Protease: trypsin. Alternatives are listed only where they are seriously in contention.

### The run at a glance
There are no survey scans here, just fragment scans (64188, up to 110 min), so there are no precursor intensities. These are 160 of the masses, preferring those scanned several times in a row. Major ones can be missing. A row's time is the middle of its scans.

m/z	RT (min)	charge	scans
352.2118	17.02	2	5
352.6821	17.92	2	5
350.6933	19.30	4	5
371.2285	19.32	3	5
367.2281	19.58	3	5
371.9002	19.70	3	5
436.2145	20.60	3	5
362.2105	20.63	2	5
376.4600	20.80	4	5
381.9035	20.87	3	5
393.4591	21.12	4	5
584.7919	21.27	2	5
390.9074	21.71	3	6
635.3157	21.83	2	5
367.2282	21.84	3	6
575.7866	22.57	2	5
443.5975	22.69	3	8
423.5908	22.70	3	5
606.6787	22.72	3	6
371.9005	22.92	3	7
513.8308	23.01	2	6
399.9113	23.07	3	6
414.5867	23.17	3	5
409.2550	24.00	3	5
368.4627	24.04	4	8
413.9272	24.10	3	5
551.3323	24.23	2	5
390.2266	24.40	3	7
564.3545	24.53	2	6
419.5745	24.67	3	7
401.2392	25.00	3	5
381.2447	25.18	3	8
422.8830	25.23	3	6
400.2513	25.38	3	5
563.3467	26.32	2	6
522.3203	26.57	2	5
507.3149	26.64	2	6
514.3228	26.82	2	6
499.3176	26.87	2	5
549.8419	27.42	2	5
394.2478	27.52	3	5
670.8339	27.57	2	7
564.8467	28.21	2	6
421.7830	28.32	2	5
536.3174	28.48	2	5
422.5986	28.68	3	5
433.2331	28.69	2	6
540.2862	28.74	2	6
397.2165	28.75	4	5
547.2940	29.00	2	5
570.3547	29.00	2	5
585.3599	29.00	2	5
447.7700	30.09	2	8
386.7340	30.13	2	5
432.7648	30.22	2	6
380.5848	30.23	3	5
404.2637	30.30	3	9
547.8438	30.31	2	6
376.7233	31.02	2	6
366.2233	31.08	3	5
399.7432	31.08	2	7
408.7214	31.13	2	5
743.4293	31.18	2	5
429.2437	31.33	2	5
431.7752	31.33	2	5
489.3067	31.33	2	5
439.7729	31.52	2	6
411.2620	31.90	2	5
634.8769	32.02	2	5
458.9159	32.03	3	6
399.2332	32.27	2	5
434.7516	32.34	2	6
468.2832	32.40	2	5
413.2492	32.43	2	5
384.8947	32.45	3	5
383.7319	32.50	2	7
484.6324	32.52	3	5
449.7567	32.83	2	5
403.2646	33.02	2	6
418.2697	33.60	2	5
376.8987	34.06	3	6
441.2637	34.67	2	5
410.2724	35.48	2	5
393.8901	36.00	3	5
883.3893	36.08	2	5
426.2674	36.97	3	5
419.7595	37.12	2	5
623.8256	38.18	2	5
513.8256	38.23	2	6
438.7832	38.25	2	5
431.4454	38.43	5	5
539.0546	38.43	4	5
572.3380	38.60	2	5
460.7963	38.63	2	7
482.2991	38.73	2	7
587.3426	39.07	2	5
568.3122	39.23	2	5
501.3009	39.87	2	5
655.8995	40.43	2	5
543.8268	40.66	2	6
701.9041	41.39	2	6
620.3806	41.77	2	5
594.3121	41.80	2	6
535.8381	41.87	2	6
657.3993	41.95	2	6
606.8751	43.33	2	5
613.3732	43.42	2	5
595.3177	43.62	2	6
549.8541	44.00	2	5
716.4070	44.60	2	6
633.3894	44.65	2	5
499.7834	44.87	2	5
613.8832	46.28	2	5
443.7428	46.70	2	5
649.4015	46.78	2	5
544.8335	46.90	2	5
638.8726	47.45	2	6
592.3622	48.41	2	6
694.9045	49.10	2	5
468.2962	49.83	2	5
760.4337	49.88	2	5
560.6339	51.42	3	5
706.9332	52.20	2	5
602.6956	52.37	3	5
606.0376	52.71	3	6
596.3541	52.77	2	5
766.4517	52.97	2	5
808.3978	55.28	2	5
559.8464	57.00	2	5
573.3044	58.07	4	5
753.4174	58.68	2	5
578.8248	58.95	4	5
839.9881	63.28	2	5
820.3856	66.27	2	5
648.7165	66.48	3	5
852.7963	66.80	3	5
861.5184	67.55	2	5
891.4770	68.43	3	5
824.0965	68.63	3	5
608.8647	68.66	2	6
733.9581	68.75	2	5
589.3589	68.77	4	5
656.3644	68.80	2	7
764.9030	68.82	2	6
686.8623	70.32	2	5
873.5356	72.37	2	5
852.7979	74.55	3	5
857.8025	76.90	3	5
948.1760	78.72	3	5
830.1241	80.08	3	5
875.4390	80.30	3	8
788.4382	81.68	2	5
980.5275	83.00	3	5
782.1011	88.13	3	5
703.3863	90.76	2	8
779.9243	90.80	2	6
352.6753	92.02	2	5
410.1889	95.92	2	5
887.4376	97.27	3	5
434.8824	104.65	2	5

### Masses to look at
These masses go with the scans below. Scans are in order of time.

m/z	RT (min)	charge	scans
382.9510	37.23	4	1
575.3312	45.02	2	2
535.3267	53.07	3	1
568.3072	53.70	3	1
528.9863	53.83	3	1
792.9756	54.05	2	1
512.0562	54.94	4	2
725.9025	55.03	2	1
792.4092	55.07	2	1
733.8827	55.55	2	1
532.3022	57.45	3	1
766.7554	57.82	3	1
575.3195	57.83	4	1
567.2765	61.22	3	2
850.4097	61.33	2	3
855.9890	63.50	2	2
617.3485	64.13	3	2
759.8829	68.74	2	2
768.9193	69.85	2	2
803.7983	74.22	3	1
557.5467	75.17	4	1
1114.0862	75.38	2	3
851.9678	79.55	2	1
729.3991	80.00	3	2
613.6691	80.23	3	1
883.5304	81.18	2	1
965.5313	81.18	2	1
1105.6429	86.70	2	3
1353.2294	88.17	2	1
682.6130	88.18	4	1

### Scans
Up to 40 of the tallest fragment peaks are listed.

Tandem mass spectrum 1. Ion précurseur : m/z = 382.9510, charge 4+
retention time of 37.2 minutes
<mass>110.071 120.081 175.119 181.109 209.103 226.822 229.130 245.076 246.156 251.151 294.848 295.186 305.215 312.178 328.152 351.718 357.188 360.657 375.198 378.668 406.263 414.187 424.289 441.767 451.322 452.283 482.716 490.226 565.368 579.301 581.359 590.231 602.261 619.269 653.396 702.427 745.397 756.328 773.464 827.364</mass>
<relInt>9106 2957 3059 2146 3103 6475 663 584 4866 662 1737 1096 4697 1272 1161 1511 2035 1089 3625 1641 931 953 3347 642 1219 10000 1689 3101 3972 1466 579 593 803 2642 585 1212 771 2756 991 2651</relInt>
Best candidate: [TMTpro]-FLHAHEDEAR, probability 99%
Assignments:
- b1, 452.283
- immonium H, 110.071
- y2, 246.156
- whole tag, 305.215
- b2, 565.368
- y3, 375.198
- a1, 424.289
- HA internal, 209.103
- y4, 490.226
- y1, 175.119
- immonium F, 120.081
- y6, 756.328
- y7, 827.364
- y5, 619.269
- HA-CO internal, 181.109
- y3-H2O, 357.188
- y8++, 482.716
- y6++, 378.668
- b3++, 351.718
- b3, 702.427
- b4, 773.464
- y7++, 414.187
- y2-NH3, 229.130
- LH internal, 251.151
- ED internal, 245.076

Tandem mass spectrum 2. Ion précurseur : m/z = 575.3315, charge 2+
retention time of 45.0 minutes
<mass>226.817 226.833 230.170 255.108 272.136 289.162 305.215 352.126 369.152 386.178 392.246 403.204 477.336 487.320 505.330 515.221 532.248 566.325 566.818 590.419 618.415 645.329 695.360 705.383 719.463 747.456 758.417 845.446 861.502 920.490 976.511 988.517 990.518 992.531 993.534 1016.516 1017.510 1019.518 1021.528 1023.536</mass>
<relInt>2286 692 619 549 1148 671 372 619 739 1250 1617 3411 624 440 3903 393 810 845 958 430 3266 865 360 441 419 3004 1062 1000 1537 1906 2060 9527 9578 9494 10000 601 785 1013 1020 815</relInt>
Best candidate: [TMTpro]-SLLENNR, probability 99%
Assignments:
- b2, 505.330
- y3, 403.204
- b3, 618.415
- b4, 747.456
- b1, 392.246
- b5, 861.502
- y3-NH3, 386.178
- y2-NH3, 272.136
- y6, 758.417
- p-NH3++, 566.818
- y5, 645.329
- p-H2O++, 566.325
- y4, 532.248
- y2, 289.162
- a2, 477.336
- b2-H2O, 487.320
- a3, 590.419
- a4, 719.463
- y4-NH3, 515.221
- whole tag, 305.215

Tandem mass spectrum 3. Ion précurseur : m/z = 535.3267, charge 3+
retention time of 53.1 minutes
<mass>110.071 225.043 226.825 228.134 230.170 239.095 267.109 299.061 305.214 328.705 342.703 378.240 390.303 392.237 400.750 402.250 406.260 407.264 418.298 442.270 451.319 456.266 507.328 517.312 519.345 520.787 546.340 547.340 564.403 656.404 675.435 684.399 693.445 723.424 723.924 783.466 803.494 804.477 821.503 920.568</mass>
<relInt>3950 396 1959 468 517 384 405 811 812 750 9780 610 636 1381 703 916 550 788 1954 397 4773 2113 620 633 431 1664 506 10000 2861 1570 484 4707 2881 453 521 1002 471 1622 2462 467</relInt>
Best candidate: [TMTpro]-IEHVQELK[TMTpro], probability 99%
Assignments:
- b2, 547.340
- b3++, 342.703
- y1, 451.319
- b3, 684.399
- immonium H, 110.071
- y3, 693.445
- y2, 564.403
- y4, 821.503
- b5++, 456.266
- b1, 418.298
- b6++, 520.787
- y4-NH3, 804.477
- a3, 656.404
- b4++, 392.237
- b4, 783.466
- y4-H2O++, 402.250
- whole tag, 305.214
- a1, 390.303
- y3-H2O, 675.435
- y4-H2O, 803.494
- VQ internal, 228.134
- y5, 920.568
- a2, 519.345
- EH internal, 267.109

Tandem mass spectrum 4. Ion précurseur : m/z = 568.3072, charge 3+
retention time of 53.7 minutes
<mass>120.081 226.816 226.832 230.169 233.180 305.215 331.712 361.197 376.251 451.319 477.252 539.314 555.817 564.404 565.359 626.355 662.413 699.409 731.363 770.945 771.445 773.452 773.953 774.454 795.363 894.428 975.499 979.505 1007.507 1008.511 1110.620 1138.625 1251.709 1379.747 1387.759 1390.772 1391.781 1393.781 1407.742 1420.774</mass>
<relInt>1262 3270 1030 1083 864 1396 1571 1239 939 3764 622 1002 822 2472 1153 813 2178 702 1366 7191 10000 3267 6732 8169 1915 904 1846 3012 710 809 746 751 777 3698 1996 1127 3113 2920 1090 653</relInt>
Best candidate: [TMTpro]-M[Oxidation]NNDVFPNK[TMTpro], probability 90%
Assignments:
- y1, 451.319
- y3, 662.413
- b4, 795.363
- y3++, 331.712
- whole tag, 305.215
- b4-CH4SO, 731.363
- immonium F, 120.081
- y2, 565.359
- b5, 894.428

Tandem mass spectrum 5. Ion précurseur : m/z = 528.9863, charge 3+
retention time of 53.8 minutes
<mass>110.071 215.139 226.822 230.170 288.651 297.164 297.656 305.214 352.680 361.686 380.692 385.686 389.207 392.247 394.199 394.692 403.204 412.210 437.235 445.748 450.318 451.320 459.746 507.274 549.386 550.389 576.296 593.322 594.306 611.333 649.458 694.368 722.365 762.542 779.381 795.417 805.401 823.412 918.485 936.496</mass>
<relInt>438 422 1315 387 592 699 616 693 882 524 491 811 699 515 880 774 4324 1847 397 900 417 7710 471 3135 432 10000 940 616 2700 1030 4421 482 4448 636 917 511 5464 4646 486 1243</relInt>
Best candidate: [TMTpro]-SDSQTLVVK[TMTpro], probability 99%
Assignments:
- y2, 550.389
- y1, 451.320
- b5-H2O, 805.401
- b5, 823.412
- b4, 722.365
- y3, 649.458
- b2, 507.274
- b3, 594.306
- b6, 936.496
- b3-H2O, 576.296
- whole tag, 305.214
- y4, 762.542
- b1, 392.247
- a5, 795.417
- b6-H2O, 918.485
- a4, 694.368
- TL internal, 215.139

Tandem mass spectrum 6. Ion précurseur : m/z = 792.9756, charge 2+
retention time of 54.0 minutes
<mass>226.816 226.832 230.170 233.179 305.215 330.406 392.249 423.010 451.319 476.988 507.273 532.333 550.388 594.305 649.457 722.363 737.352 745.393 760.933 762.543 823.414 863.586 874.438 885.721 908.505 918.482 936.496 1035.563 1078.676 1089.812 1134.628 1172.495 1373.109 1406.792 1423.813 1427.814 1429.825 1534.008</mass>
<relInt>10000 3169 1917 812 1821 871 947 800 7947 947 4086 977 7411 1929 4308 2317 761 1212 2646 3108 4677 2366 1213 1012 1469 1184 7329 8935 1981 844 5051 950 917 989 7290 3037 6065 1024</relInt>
Same neutral mass as scan 5, at another charge and at about the same time. Recurring here: scan 5's b3, b4, b5, b6, y1, y2, y3 and y4.
Best candidate: [TMTpro]-SDSQTLVVK[TMTpro], probability 99%
Assignments:
- b7, 1035.563
- y1, 451.319
- y2, 550.388
- b6, 936.496
- b8, 1134.628
- b5, 823.414
- y3, 649.457
- b2, 507.273
- y4, 762.543
- y5, 863.586
- b4, 722.363
- y7, 1078.676
- b3, 594.305
- whole tag, 305.215
- a6, 908.505
- b6-H2O, 918.482
- b1, 392.249

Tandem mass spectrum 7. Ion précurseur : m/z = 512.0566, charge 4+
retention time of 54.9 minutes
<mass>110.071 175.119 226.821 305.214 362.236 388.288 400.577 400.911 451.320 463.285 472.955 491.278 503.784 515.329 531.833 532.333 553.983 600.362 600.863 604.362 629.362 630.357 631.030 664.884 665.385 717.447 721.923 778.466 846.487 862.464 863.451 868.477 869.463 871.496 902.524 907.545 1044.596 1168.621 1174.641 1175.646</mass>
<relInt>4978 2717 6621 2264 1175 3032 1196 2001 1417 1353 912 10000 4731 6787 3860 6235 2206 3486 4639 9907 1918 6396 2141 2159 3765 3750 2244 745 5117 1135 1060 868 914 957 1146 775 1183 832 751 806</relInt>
Best candidate: [TMTpro]-GELLEHK[TMTpro]DGALVR, probability 99%
Assignments:
- b2, 491.278
- b3, 604.362
- y5, 515.329
- y6, 630.357
- b5, 846.487
- immonium H, 110.071
- y8++ M+1, 600.863
- y7++, 531.833
- b4, 717.447
- y8++, 600.362
- y1, 175.119
- whole tag, 305.214
- y9++, 664.884
- a2, 463.285
- y8+++, 400.577
- b1, 362.236

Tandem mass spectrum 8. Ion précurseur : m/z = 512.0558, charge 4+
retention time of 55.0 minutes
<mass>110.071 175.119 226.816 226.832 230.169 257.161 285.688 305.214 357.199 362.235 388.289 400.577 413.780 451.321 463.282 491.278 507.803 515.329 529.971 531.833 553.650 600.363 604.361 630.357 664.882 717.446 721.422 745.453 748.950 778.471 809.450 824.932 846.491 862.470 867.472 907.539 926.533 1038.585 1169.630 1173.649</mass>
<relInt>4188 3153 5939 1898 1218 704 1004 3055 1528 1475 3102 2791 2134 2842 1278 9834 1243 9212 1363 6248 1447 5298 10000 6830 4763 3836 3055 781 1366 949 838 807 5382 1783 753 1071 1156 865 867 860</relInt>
Same precursor as scan 7 and at about the same time. Shared peaks include that scan's b5, y1, y5, y6, y7++, y8++, y8+++ and y9++.
Best candidate: [TMTpro]-GELLEHK[TMTpro]DGALVR, probability 99%
Assignments:
- b3, 604.361
- b2, 491.278
- y5, 515.329
- y6, 630.357
- y7++, 531.833
- b5, 846.491
- y8++, 600.363
- y9++, 664.882
- immonium H, 110.071
- b4, 717.446
- y1, 175.119
- whole tag, 305.214
- y10++, 721.422
- y8+++, 400.577
- b1, 362.235
- b10+++, 553.650
- b9+++, 529.971
- a2, 463.282
- p-NH3++++, 507.803
- y2-NH3, 257.161

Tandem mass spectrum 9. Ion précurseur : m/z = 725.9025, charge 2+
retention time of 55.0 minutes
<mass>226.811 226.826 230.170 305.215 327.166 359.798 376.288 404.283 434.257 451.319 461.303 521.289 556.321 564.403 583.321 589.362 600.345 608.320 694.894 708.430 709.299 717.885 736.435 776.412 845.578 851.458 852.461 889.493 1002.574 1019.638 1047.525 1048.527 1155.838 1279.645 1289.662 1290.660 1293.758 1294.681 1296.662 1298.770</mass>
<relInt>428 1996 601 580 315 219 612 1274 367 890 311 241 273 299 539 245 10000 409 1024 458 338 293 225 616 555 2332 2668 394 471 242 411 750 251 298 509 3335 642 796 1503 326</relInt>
Best candidate: [TMTpro]-VGQFDPQTVR, probability 99%
Assignments:
- y5, 600.345
- b5, 851.458
- b1, 404.283
- a1, 376.288
- whole tag, 305.215
- y5-NH3, 583.321
- y9, 1047.525
- PQT internal, 327.166
- b2, 461.303
- b3, 589.362
- b4, 736.435

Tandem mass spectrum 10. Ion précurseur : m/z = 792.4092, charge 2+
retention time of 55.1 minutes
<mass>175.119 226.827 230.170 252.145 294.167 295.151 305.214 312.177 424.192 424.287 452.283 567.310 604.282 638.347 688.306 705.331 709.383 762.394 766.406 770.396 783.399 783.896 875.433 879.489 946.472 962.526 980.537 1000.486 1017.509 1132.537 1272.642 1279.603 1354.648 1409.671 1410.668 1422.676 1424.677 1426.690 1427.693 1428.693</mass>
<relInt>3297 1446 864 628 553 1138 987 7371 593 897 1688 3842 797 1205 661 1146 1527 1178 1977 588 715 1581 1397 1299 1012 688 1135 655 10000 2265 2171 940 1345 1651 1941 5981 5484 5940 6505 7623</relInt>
Best candidate: [TMTpro]-FDAAGITYEHR, probability 99%
Assignments:
- y9, 1017.509
- y2, 312.177
- b2, 567.310
- y1, 175.119
- y10, 1132.537
- b9, 1272.642
- b5, 766.406
- b1, 452.283
- p-NH3++, 783.896
- b4, 709.383
- y7, 875.433
- b6, 879.489
- b3, 638.347
- y5, 705.331
- y2-NH3, 295.151
- b7, 980.537
- y8, 946.472
- whole tag, 305.214
- a1, 424.287
- y4, 604.282
- p-H2O++, 783.399
- b7-H2O, 962.526
- y5-NH3, 688.306
- y9-NH3, 1000.486
- y3-NH3, 424.192
- y2-H2O, 294.167

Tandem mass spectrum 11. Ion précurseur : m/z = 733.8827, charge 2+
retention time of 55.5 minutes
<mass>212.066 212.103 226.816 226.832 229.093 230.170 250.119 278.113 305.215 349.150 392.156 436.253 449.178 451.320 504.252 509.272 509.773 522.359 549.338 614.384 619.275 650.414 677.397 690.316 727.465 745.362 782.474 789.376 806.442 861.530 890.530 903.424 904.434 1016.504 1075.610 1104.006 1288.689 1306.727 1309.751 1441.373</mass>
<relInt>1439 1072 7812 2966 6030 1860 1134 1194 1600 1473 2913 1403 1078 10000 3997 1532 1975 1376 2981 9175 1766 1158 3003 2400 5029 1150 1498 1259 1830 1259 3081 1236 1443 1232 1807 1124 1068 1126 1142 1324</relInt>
Best candidate: NNYGQYLYK[TMTpro], probability 99%
Assignments:
- y1, 451.320
- y2, 614.384
- b2, 229.093
- y3, 727.465
- y4, 890.530
- b3, 392.156
- y6, 1075.610
- whole tag, 305.215
- YGQ internal, 349.150
- b2-NH3, 212.066
- NY internal, 278.113
- NY-CO internal, 250.119
- b4, 449.178

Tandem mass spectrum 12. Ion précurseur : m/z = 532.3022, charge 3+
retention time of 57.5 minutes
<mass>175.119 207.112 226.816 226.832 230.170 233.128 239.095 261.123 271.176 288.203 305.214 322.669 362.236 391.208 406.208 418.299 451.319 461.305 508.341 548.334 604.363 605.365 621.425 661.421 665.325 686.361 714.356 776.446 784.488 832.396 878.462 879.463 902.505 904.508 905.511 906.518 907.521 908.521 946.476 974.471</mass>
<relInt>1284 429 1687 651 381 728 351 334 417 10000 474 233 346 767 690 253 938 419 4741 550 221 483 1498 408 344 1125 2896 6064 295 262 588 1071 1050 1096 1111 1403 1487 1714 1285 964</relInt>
Best candidate: SFRPPEPYLGK[TMTpro], probability 99%
Assignments:
- y2, 508.341
- b6, 714.356
- y3, 621.425
- a8, 946.476
- a6, 686.361
- b8, 974.471
- y1, 451.319
- b3, 391.208
- b7++, 406.208
- whole tag, 305.214
- a2, 207.112
- y4, 784.488

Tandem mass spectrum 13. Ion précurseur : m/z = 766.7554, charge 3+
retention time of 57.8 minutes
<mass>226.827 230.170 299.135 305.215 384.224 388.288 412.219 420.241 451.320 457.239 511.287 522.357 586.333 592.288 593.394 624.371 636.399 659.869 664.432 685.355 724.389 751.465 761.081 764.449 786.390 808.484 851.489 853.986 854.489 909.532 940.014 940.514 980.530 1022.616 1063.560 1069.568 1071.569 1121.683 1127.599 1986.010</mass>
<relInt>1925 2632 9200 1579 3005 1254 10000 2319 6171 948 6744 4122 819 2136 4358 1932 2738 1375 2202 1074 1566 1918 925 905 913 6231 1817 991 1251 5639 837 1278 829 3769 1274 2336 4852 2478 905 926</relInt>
Best candidate: [TMTpro]-DGDK[TMTpro]FFESQGQK[TMTpro], probability 99%
Assignments:
- y1, 451.320
- y3, 636.399
- b1, 420.241
- b3, 592.288
- y5, 851.489
- whole tag, 305.215
- b7++, 724.389
- b6++, 659.869
- y11++ M+1, 940.514
- y9++ M+1, 854.489
- y9++, 853.986
- p-NH3+++, 761.081
- y7, 1127.599
- y11++, 940.014
- y6, 980.530
- b5++, 586.333

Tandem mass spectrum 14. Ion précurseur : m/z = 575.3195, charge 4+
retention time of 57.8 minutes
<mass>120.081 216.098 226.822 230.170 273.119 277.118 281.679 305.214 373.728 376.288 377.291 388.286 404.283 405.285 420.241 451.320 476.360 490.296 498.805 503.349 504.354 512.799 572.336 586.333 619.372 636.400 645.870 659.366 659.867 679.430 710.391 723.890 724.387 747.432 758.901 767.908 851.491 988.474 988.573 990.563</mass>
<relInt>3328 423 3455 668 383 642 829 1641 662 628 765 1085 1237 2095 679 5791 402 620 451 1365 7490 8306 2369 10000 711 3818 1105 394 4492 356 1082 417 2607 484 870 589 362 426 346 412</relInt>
Same neutral mass as scan 13, in a different charge state and at about the same time. Recurring here: that scan's b1, b5++, b6++, b7++, y1, y3 and y5.
Best candidate: [TMTpro]-DGDK[TMTpro]FFESQGQK[TMTpro], probability 99%
Assignments:
- b5++, 586.333
- b4++, 512.799
- y1, 451.320
- b6++, 659.867
- y3, 636.400
- immonium F, 120.081
- b7++, 724.387
- whole tag, 305.214
- b8-H2O++, 758.901
- y2-NH3++, 281.679
- y3-NH3, 619.372
- b1, 420.241
- FE internal, 277.118
- b8++, 767.908
- y4-NH3, 747.432
- SQ internal, 216.098
- SQG internal, 273.119
- y5, 851.491

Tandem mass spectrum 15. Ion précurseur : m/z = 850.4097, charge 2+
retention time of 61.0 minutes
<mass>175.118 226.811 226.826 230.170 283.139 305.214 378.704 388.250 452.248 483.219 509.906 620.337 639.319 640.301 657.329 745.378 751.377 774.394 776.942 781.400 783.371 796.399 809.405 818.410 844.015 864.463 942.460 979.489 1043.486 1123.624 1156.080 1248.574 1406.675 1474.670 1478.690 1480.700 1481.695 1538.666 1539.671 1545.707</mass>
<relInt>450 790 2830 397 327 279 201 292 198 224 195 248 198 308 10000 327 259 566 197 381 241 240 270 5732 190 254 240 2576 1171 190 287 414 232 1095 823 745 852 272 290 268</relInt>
Best candidate: [TMTpro]-M[Oxidation]MTMLDPANAER, probability 90%
Assignments:
- y6, 657.329
- p-CH4SO++, 818.410
- b6-CH4SO, 979.489
- b6, 1043.486
- y1, 175.118
- y11, 1248.574
- PAN internal, 283.139
- y6-NH3, 640.301
- whole tag, 305.214
- b4-CH4SO, 751.377
- b5-CH4SO, 864.463
- b3-CH4SO, 620.337
- PANAE internal, 483.219
- y6-H2O, 639.319
- b1, 452.248

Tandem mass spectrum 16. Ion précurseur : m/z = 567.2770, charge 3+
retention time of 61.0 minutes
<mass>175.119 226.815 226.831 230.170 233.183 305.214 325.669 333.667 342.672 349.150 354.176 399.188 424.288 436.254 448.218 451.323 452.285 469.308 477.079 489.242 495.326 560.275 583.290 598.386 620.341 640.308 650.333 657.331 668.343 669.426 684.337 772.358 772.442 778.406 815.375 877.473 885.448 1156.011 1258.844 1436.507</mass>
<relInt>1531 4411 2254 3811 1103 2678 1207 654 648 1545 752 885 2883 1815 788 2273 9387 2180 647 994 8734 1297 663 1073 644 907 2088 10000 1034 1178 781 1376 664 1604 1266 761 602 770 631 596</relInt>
Best candidate: [TMTpro]-MM[Oxidation]TMLDPANAER, probability 90% / [TMTpro]-MMTM[Oxidation]LDPANAER, probability 5%
Assignments (best match):
- y6, 657.331
- whole tag, 305.214
- b1, 436.254
- y1, 175.119
- y7, 772.358
- y5, 560.275
- b4, 815.375
- y4, 489.242
- y6-NH3, 640.308
- b3, 684.337
- PANA internal, 354.176
- b2, 583.290
- b3-CH4SO, 620.341
- y8, 885.448

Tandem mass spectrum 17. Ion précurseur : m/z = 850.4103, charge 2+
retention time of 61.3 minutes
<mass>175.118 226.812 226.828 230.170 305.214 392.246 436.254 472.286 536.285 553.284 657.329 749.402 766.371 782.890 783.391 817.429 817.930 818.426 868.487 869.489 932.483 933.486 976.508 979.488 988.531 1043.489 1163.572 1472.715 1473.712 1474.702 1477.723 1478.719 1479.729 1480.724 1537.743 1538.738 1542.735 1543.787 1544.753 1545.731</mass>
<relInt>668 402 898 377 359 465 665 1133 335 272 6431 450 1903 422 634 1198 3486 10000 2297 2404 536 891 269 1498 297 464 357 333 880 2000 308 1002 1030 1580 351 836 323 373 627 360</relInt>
The same precursor as scan 15 and at about the same time. A modification may sit on another residue here, which would move the fragments between the two sites. Recurring here: that scan's b6, y1 and y6.
Best candidate: [TMTpro]-MMTM[Oxidation]LDPANAER, probability 50% / [TMTpro]-MM[Oxidation]TMLDPANAER, probability 35%
Assignments (best match):
- y6, 657.329
- b6-CH4SO, 979.488
- y1, 175.118
- b1, 436.254
- b6, 1043.489
- whole tag, 305.214
Probably mixed in: [TMTpro]-SMQDPIADM[Oxidation]LTR (2+), giving y4 536.285, b4 766.371, y8 932.483, b6 976.508

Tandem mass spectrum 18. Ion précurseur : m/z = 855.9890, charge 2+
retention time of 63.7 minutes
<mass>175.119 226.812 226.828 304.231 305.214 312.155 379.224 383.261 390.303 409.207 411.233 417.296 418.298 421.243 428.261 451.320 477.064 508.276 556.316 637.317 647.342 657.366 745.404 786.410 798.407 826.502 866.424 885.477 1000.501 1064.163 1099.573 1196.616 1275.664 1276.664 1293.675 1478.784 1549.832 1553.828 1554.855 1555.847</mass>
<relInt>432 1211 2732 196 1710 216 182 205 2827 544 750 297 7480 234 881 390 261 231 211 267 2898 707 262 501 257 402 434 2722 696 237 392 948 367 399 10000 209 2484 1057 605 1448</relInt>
Best candidate: [TMTpro]-LPPVDVETQPGVR, probability 99%
Assignments:
- y12, 1293.675
- b1, 418.298
- y12++, 647.342
- a1, 390.303
- y8, 885.477
- whole tag, 305.214
- y11, 1196.616
- y4, 428.261
- y4-NH3, 411.233
- y6, 657.366
- y9, 1000.501
- PPVD internal, 409.207
- y7, 786.410
- y1, 175.119
- b5, 826.502
- y12-H2O M+1, 1276.664
- y10, 1099.573
- y12-H2O, 1275.664
- PPVDVE internal, 637.317
- PPVDV internal, 508.276
- PVD internal, 312.155
- y5, 556.316

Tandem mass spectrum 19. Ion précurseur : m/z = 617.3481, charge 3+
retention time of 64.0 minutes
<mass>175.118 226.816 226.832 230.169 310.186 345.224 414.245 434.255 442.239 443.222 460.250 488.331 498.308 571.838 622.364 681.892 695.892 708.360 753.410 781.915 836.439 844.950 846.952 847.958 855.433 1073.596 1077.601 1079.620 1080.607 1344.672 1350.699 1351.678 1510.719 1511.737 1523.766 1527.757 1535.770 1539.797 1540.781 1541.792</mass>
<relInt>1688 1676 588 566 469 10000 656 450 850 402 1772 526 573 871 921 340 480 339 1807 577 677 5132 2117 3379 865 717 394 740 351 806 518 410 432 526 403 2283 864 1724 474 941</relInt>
Best candidate: [TMTpro]-EK[TMTpro]EFTFN[Deamidated]GIR, probability 99%
Assignments:
- y3, 345.224
- b7++, 753.410
- y4, 460.250
- y1, 175.118
- b5++, 622.364
- b4++, 571.838
- y7, 855.433
- y4-H2O, 442.239
- b8++, 781.915
- b3++, 498.308
- b6++, 695.892
- b1, 434.255
- y4-NH3, 443.222
- y6, 708.360

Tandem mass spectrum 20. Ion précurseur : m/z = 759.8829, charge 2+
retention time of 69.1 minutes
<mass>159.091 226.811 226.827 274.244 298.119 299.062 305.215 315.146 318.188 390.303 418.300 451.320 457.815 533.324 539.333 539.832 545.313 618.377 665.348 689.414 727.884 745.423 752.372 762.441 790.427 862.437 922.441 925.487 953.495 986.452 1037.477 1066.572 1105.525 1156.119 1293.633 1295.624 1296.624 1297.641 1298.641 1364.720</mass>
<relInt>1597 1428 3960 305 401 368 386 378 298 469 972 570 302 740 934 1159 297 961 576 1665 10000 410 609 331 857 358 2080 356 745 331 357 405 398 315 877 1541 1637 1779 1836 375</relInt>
Best candidate: [TMTpro]-LDGAEYLMM[Oxidation]R, probability 50% / [TMTpro]-LDGAEYLM[Oxidation]MR, probability 40%
Assignments (best match):
- p-CH4SO++, 727.884
- y8-CH4SO, 922.441
- b1, 418.300
- b5, 790.427
- b6, 953.495
- b2, 533.324
- y5-CH4SO, 665.348
- a1, 390.303
- b7, 1066.572
- whole tag, 305.215
- y9-CH4SO, 1037.477
- y8, 986.452

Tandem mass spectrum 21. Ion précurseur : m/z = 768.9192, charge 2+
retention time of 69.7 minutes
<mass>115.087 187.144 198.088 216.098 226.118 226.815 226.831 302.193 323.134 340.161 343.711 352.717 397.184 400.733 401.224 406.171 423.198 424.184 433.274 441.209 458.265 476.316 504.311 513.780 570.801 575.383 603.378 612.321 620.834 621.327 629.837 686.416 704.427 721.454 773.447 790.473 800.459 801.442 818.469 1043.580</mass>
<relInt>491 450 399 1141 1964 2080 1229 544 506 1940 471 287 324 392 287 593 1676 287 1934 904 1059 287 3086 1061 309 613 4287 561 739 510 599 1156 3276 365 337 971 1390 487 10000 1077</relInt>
Best candidate: [TMTpro]-QAVTNPQNTLF, probability 99%
Assignments:
- b5, 818.469
- b3, 603.378
- b4, 704.427
- b2, 504.311
- PQ internal, 226.118
- NPQ internal, 340.161
- b1, 433.274
- b5-H2O, 800.459
- b4-H2O, 686.416
- TN internal, 216.098
- b7, 1043.580
- a5, 790.473
- TNPQ internal, 441.209
- a3, 575.383
- b5-NH3, 801.442
- TN-H2O internal, 198.088
- a2, 476.316

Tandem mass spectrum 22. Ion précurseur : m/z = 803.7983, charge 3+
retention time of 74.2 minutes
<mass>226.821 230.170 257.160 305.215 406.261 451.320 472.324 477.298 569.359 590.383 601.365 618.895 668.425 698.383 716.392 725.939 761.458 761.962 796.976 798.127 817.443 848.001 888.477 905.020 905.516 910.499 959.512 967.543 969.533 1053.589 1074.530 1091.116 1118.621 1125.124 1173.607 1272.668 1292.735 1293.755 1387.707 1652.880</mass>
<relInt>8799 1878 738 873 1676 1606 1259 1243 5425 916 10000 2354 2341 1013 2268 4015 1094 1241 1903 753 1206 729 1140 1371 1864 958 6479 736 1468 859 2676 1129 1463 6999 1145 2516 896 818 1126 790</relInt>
Best candidate: [TMTpro]-TALK[TMTpro]DVVDAATN[Deamidated]EVVVR, probability 99%
Assignments:
- y5, 601.365
- y9, 959.512
- b5++, 569.359
- b8++, 725.939
- y10, 1074.530
- y12, 1272.668
- b6++, 618.895
- b7++, 668.425
- y6, 716.392
- b10++, 796.976
- b12++ M+1, 905.516
- b1, 406.261
- b13++, 969.533
- b12++, 905.020
- y4, 472.324
- b2, 477.298
- b9++ M+1, 761.962
- y7, 817.443
- y11, 1173.607
- y8, 888.477
- y13, 1387.707
- b9++, 761.458
- y6-H2O, 698.383
- y14++, 910.499
- b3, 590.383
- whole tag, 305.215
- p-NH3+++, 798.127
- y2-NH3, 257.160

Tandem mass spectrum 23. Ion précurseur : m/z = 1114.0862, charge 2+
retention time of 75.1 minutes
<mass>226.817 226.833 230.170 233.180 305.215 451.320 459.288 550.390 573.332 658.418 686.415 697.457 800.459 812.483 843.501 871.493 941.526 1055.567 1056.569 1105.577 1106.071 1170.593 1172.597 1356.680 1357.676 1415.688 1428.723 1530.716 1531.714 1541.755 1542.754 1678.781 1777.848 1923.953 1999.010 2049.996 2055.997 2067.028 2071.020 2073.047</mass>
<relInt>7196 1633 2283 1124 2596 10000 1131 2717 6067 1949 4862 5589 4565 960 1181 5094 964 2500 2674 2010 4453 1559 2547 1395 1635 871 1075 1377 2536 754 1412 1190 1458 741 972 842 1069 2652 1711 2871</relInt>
Best candidate: [TMTpro]-PGNINAWDNEDFVK[TMTpro], probability 99%
Assignments:
- y1, 451.320
- b3, 573.332
- y3, 697.457
- b6, 871.493
- b4, 686.415
- b5, 800.459
- p-NH3++ M+1, 1106.071
- y2, 550.390
- y6 M+1, 1056.569
- whole tag, 305.215
- b8, 1172.597
- b11 M+1, 1531.714
- y6, 1055.567
- p-NH3++, 1105.577
- a4, 658.418
- y8 M+1, 1357.676
- y7, 1170.593
- y8, 1356.680
- b11, 1530.716
- a6, 843.501
- b2, 459.288
- y5, 941.526
- y4, 812.483
- b10, 1415.688
- y10, 1541.755

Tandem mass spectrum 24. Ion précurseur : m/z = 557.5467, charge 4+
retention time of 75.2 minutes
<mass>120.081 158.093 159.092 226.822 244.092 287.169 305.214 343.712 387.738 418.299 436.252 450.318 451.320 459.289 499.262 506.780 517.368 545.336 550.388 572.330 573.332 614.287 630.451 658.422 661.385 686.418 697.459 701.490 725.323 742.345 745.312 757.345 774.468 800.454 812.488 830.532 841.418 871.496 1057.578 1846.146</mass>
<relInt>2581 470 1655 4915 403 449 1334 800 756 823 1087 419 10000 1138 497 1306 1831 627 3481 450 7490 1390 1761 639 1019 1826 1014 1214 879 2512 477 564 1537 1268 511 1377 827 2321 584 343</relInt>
The same neutral mass as scan 23, in a different charge state and at about the same time. Shared peaks include that scan's b3, b4, b5, b6, y1, y2, y3 and y4.
Best candidate: [TMTpro]-PGNINAWDNEDFVK[TMTpro], probability 99%
Assignments:
- y1, 451.320
- b3, 573.332
- y2, 550.388
- immonium F, 120.081
- b6, 871.496
- b4, 686.418
- immonium W, 159.092
- whole tag, 305.214
- b5, 800.454
- b2, 459.289
- y3, 697.459
- a4, 658.422
- a3, 545.336
- b7, 1057.578
- y4, 812.488
- NE internal, 244.092

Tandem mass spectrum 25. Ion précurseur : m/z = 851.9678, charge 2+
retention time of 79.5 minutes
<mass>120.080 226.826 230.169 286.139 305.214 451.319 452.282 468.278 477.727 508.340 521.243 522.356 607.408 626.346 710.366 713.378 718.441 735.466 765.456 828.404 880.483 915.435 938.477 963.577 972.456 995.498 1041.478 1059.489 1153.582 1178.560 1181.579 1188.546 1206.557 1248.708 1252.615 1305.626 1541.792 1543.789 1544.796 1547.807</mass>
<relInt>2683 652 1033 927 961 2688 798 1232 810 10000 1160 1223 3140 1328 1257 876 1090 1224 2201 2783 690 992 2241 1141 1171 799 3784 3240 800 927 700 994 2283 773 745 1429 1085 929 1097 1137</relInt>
Best candidate: [TMTpro]-FEELDGWAK[TMTpro], probability 99%
Assignments:
- y1, 451.319
- immonium F, 120.080
- b5, 938.477
- y4, 765.456
- b3, 710.366
- y2, 522.356
- whole tag, 305.214
- LDG internal, 286.139
- a7, 1153.582
- b6, 995.498
- b1, 452.282
- b8, 1252.615
- b7, 1181.579
- y5, 880.483

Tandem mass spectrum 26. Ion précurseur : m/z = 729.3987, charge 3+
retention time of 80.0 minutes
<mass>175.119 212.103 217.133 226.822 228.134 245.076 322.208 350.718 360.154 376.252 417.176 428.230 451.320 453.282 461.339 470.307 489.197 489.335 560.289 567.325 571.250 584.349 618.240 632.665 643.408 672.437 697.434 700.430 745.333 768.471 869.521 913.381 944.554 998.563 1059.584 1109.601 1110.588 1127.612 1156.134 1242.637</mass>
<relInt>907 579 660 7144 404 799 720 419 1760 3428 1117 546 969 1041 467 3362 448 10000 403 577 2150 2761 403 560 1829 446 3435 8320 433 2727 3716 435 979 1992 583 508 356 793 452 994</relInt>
Best candidate: [TMTpro]-ALPGGPFDEETALNPVVR, probability 99%
Assignments:
- b2, 489.335
- b5, 700.430
- y8, 869.521
- y6, 697.434
- b1, 376.252
- y4, 470.307
- y5, 584.349
- y7, 768.471
- PGGPFD internal, 571.250
- y9, 998.563
- b4, 643.408
- PFD internal, 360.154
- GPFD internal, 417.176
- y4-NH3, 453.282
- y11, 1242.637
- b7, 944.554
- y1, 175.119
- DE internal, 245.076
- y10, 1127.612
- b8, 1059.584
- NP internal, 212.103
- y5-NH3, 567.325
- y10-H2O, 1109.601
- a2, 461.339
- PFDE internal, 489.197
- a5, 672.437
- LN internal, 228.134
- PFDEE internal, 618.240
- y10-NH3, 1110.588

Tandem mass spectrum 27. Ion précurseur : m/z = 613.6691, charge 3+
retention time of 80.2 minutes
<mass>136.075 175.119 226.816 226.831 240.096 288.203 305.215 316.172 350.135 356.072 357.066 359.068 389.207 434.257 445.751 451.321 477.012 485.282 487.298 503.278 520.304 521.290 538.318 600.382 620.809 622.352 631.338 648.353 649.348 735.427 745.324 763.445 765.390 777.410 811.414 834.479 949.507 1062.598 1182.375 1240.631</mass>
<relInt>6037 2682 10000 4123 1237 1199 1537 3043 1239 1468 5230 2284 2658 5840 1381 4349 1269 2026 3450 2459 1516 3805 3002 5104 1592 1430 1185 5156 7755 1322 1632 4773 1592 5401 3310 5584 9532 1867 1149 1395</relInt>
Best candidate: [TMTpro]-ESQQLDAYLQALR, probability 99%
Assignments:
- y8, 949.507
- b3, 649.348
- immonium Y, 136.075
- b1, 434.257
- y7, 834.479
- b4, 777.410
- y5, 600.382
- y6, 763.445
- b2, 521.290
- y4, 487.298
- y1, 175.119
- b2-H2O, 503.278
- y9, 1062.598
- whole tag, 305.215
- DAY internal, 350.135
- y2, 288.203
- b3-H2O, 631.338

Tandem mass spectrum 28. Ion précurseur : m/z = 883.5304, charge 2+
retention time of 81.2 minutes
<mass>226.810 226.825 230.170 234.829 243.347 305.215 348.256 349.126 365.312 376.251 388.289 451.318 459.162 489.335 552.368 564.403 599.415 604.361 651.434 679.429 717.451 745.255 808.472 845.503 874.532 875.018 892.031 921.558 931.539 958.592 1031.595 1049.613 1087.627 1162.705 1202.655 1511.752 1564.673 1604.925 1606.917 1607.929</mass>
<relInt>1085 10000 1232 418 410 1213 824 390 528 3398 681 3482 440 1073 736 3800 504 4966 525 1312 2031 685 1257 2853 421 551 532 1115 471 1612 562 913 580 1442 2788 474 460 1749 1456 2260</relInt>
Best candidate: [TMTpro]-AIDIQLEDLK[TMTpro], probability 99%
Assignments:
- b3, 604.361
- y2, 564.403
- y1, 451.318
- b1, 376.251
- b5, 845.503
- b8, 1202.655
- b4, 717.451
- b6, 958.592
- y7, 1162.705
- y3, 679.429
- y4, 808.472
- whole tag, 305.215
- y5, 921.558
- b2, 489.335
- y6, 1049.613
- a1, 348.256
- b7, 1087.627
- y6-H2O, 1031.595
- p-NH3++, 875.018
- p-H2O++, 874.532

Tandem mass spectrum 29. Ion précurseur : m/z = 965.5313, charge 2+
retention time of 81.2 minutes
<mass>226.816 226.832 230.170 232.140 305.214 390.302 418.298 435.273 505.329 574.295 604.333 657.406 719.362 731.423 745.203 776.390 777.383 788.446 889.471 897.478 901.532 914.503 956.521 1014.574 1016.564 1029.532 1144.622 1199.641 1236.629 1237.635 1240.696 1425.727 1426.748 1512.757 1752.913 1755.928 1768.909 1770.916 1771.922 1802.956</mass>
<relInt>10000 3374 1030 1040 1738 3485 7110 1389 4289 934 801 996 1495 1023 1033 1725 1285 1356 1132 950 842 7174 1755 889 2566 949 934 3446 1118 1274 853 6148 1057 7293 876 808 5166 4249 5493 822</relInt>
Best candidate: [TMTpro]-ISPEGLDQLVNVEGR, probability 99%
Assignments:
- y14, 1512.757
- y8, 914.503
- b1, 418.298
- y13, 1425.727
- b2, 505.329
- a1, 390.302
- y11, 1199.641
- b7, 1016.564
- p-H2O++, 956.521
- whole tag, 305.214
- b5, 788.446
- y2, 232.140
- b4, 731.423
- y8-NH3, 897.478
- y9, 1029.532
- y5, 574.295
- b8, 1144.622
- b6, 901.532
- b14, 1755.928

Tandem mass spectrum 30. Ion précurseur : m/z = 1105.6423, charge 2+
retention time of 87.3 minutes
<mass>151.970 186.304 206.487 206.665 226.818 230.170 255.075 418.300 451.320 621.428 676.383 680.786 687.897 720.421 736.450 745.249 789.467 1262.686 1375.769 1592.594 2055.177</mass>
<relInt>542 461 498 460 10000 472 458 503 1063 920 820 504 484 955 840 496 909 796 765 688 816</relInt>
Best candidate: [TMTpro]-LEEITSGDLIVDGLK[TMTpro], probability 99%
Assignments:
- y1, 451.320
- y3, 621.428
- b4, 789.467
- y4, 736.450
- b3, 676.383
- b9, 1262.686
- b10, 1375.769
- b1, 418.300

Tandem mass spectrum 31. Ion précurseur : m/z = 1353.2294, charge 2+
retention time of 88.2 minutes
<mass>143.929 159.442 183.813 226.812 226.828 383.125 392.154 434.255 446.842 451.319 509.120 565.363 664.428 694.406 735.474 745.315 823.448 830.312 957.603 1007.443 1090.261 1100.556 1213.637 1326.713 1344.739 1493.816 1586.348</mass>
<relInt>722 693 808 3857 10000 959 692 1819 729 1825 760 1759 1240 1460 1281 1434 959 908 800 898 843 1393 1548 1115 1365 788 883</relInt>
Best candidate: [TMTpro]-EFLENYLLTDEGLEAVNK[TMTpro], probability 99%
Assignments:
- y1, 451.319
- b1, 434.255
- y2, 565.363
- b7, 1213.637
- b3, 694.406
- b6, 1100.556
- y3, 664.428
- b8, 1326.713
- b4, 823.448

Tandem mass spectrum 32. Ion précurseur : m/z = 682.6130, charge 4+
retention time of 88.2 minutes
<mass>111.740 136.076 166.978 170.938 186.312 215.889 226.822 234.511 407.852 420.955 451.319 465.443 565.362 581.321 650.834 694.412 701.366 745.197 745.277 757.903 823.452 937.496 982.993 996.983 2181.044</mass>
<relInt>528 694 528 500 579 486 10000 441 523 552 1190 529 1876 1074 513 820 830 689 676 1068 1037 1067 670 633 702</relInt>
Compared with scan 31, the neutral mass is about 21.98 Da heavier. Recurring here: that scan's b3, b4, y1 and y2.
Best candidate: [TMTpro]-EFLENYLLTDEGLEAVNK[TMTpro] with a sodium ion in place of a proton (+21.982 Da) (unlocalised), probability 90%
Assignments:
- y2, 565.362
- y1, 451.319
- b2, 581.321
- y11++, 757.903
- b5, 937.496
- b4, 823.452
- y10++, 701.366
- b3, 694.412
- immonium Y, 136.076
- y9++, 650.834

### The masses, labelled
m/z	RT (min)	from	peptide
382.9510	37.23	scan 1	[TMTpro]-FLHAHEDEAR
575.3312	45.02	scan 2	[TMTpro]-SLLENNR
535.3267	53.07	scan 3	[TMTpro]-IEHVQELK[TMTpro]
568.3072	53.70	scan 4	[TMTpro]-M[Oxidation]NNDVFPNK[TMTpro]
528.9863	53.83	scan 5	[TMTpro]-SDSQTLVVK[TMTpro]
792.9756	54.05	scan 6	[TMTpro]-SDSQTLVVK[TMTpro]
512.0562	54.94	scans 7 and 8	[TMTpro]-GELLEHK[TMTpro]DGALVR
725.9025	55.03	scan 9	[TMTpro]-VGQFDPQTVR
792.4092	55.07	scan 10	[TMTpro]-FDAAGITYEHR
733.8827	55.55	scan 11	NNYGQYLYK[TMTpro]
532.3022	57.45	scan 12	SFRPPEPYLGK[TMTpro]
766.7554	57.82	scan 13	[TMTpro]-DGDK[TMTpro]FFESQGQK[TMTpro]
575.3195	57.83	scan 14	[TMTpro]-DGDK[TMTpro]FFESQGQK[TMTpro]
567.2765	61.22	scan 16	[TMTpro]-MM[Oxidation]TMLDPANAER (site uncertain)
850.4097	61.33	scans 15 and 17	[TMTpro]-M[Oxidation]MTMLDPANAER
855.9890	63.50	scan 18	[TMTpro]-LPPVDVETQPGVR
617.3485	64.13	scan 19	[TMTpro]-EK[TMTpro]EFTFN[Deamidated]GIR
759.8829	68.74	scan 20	[TMTpro]-LDGAEYLMM[Oxidation]R (site uncertain)
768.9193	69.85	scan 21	[TMTpro]-QAVTNPQNTLF
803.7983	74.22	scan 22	[TMTpro]-TALK[TMTpro]DVVDAATN[Deamidated]EVVVR
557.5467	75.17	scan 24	[TMTpro]-PGNINAWDNEDFVK[TMTpro]
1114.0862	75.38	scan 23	[TMTpro]-PGNINAWDNEDFVK[TMTpro]
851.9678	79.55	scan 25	[TMTpro]-FEELDGWAK[TMTpro]
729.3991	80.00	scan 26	[TMTpro]-ALPGGPFDEETALNPVVR
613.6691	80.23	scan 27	[TMTpro]-ESQQLDAYLQALR
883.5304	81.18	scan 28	[TMTpro]-AIDIQLEDLK[TMTpro]
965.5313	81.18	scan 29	[TMTpro]-ISPEGLDQLVNVEGR
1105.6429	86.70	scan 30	[TMTpro]-LEEITSGDLIVDGLK[TMTpro]
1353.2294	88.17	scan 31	[TMTpro]-EFLENYLLTDEGLEAVNK[TMTpro]
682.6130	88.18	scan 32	[TMTpro]-EFLENYLLTDEGLEAVNK[TMTpro] and a sodium ion in place of a proton (+21.982 Da), position not fixed by the fragments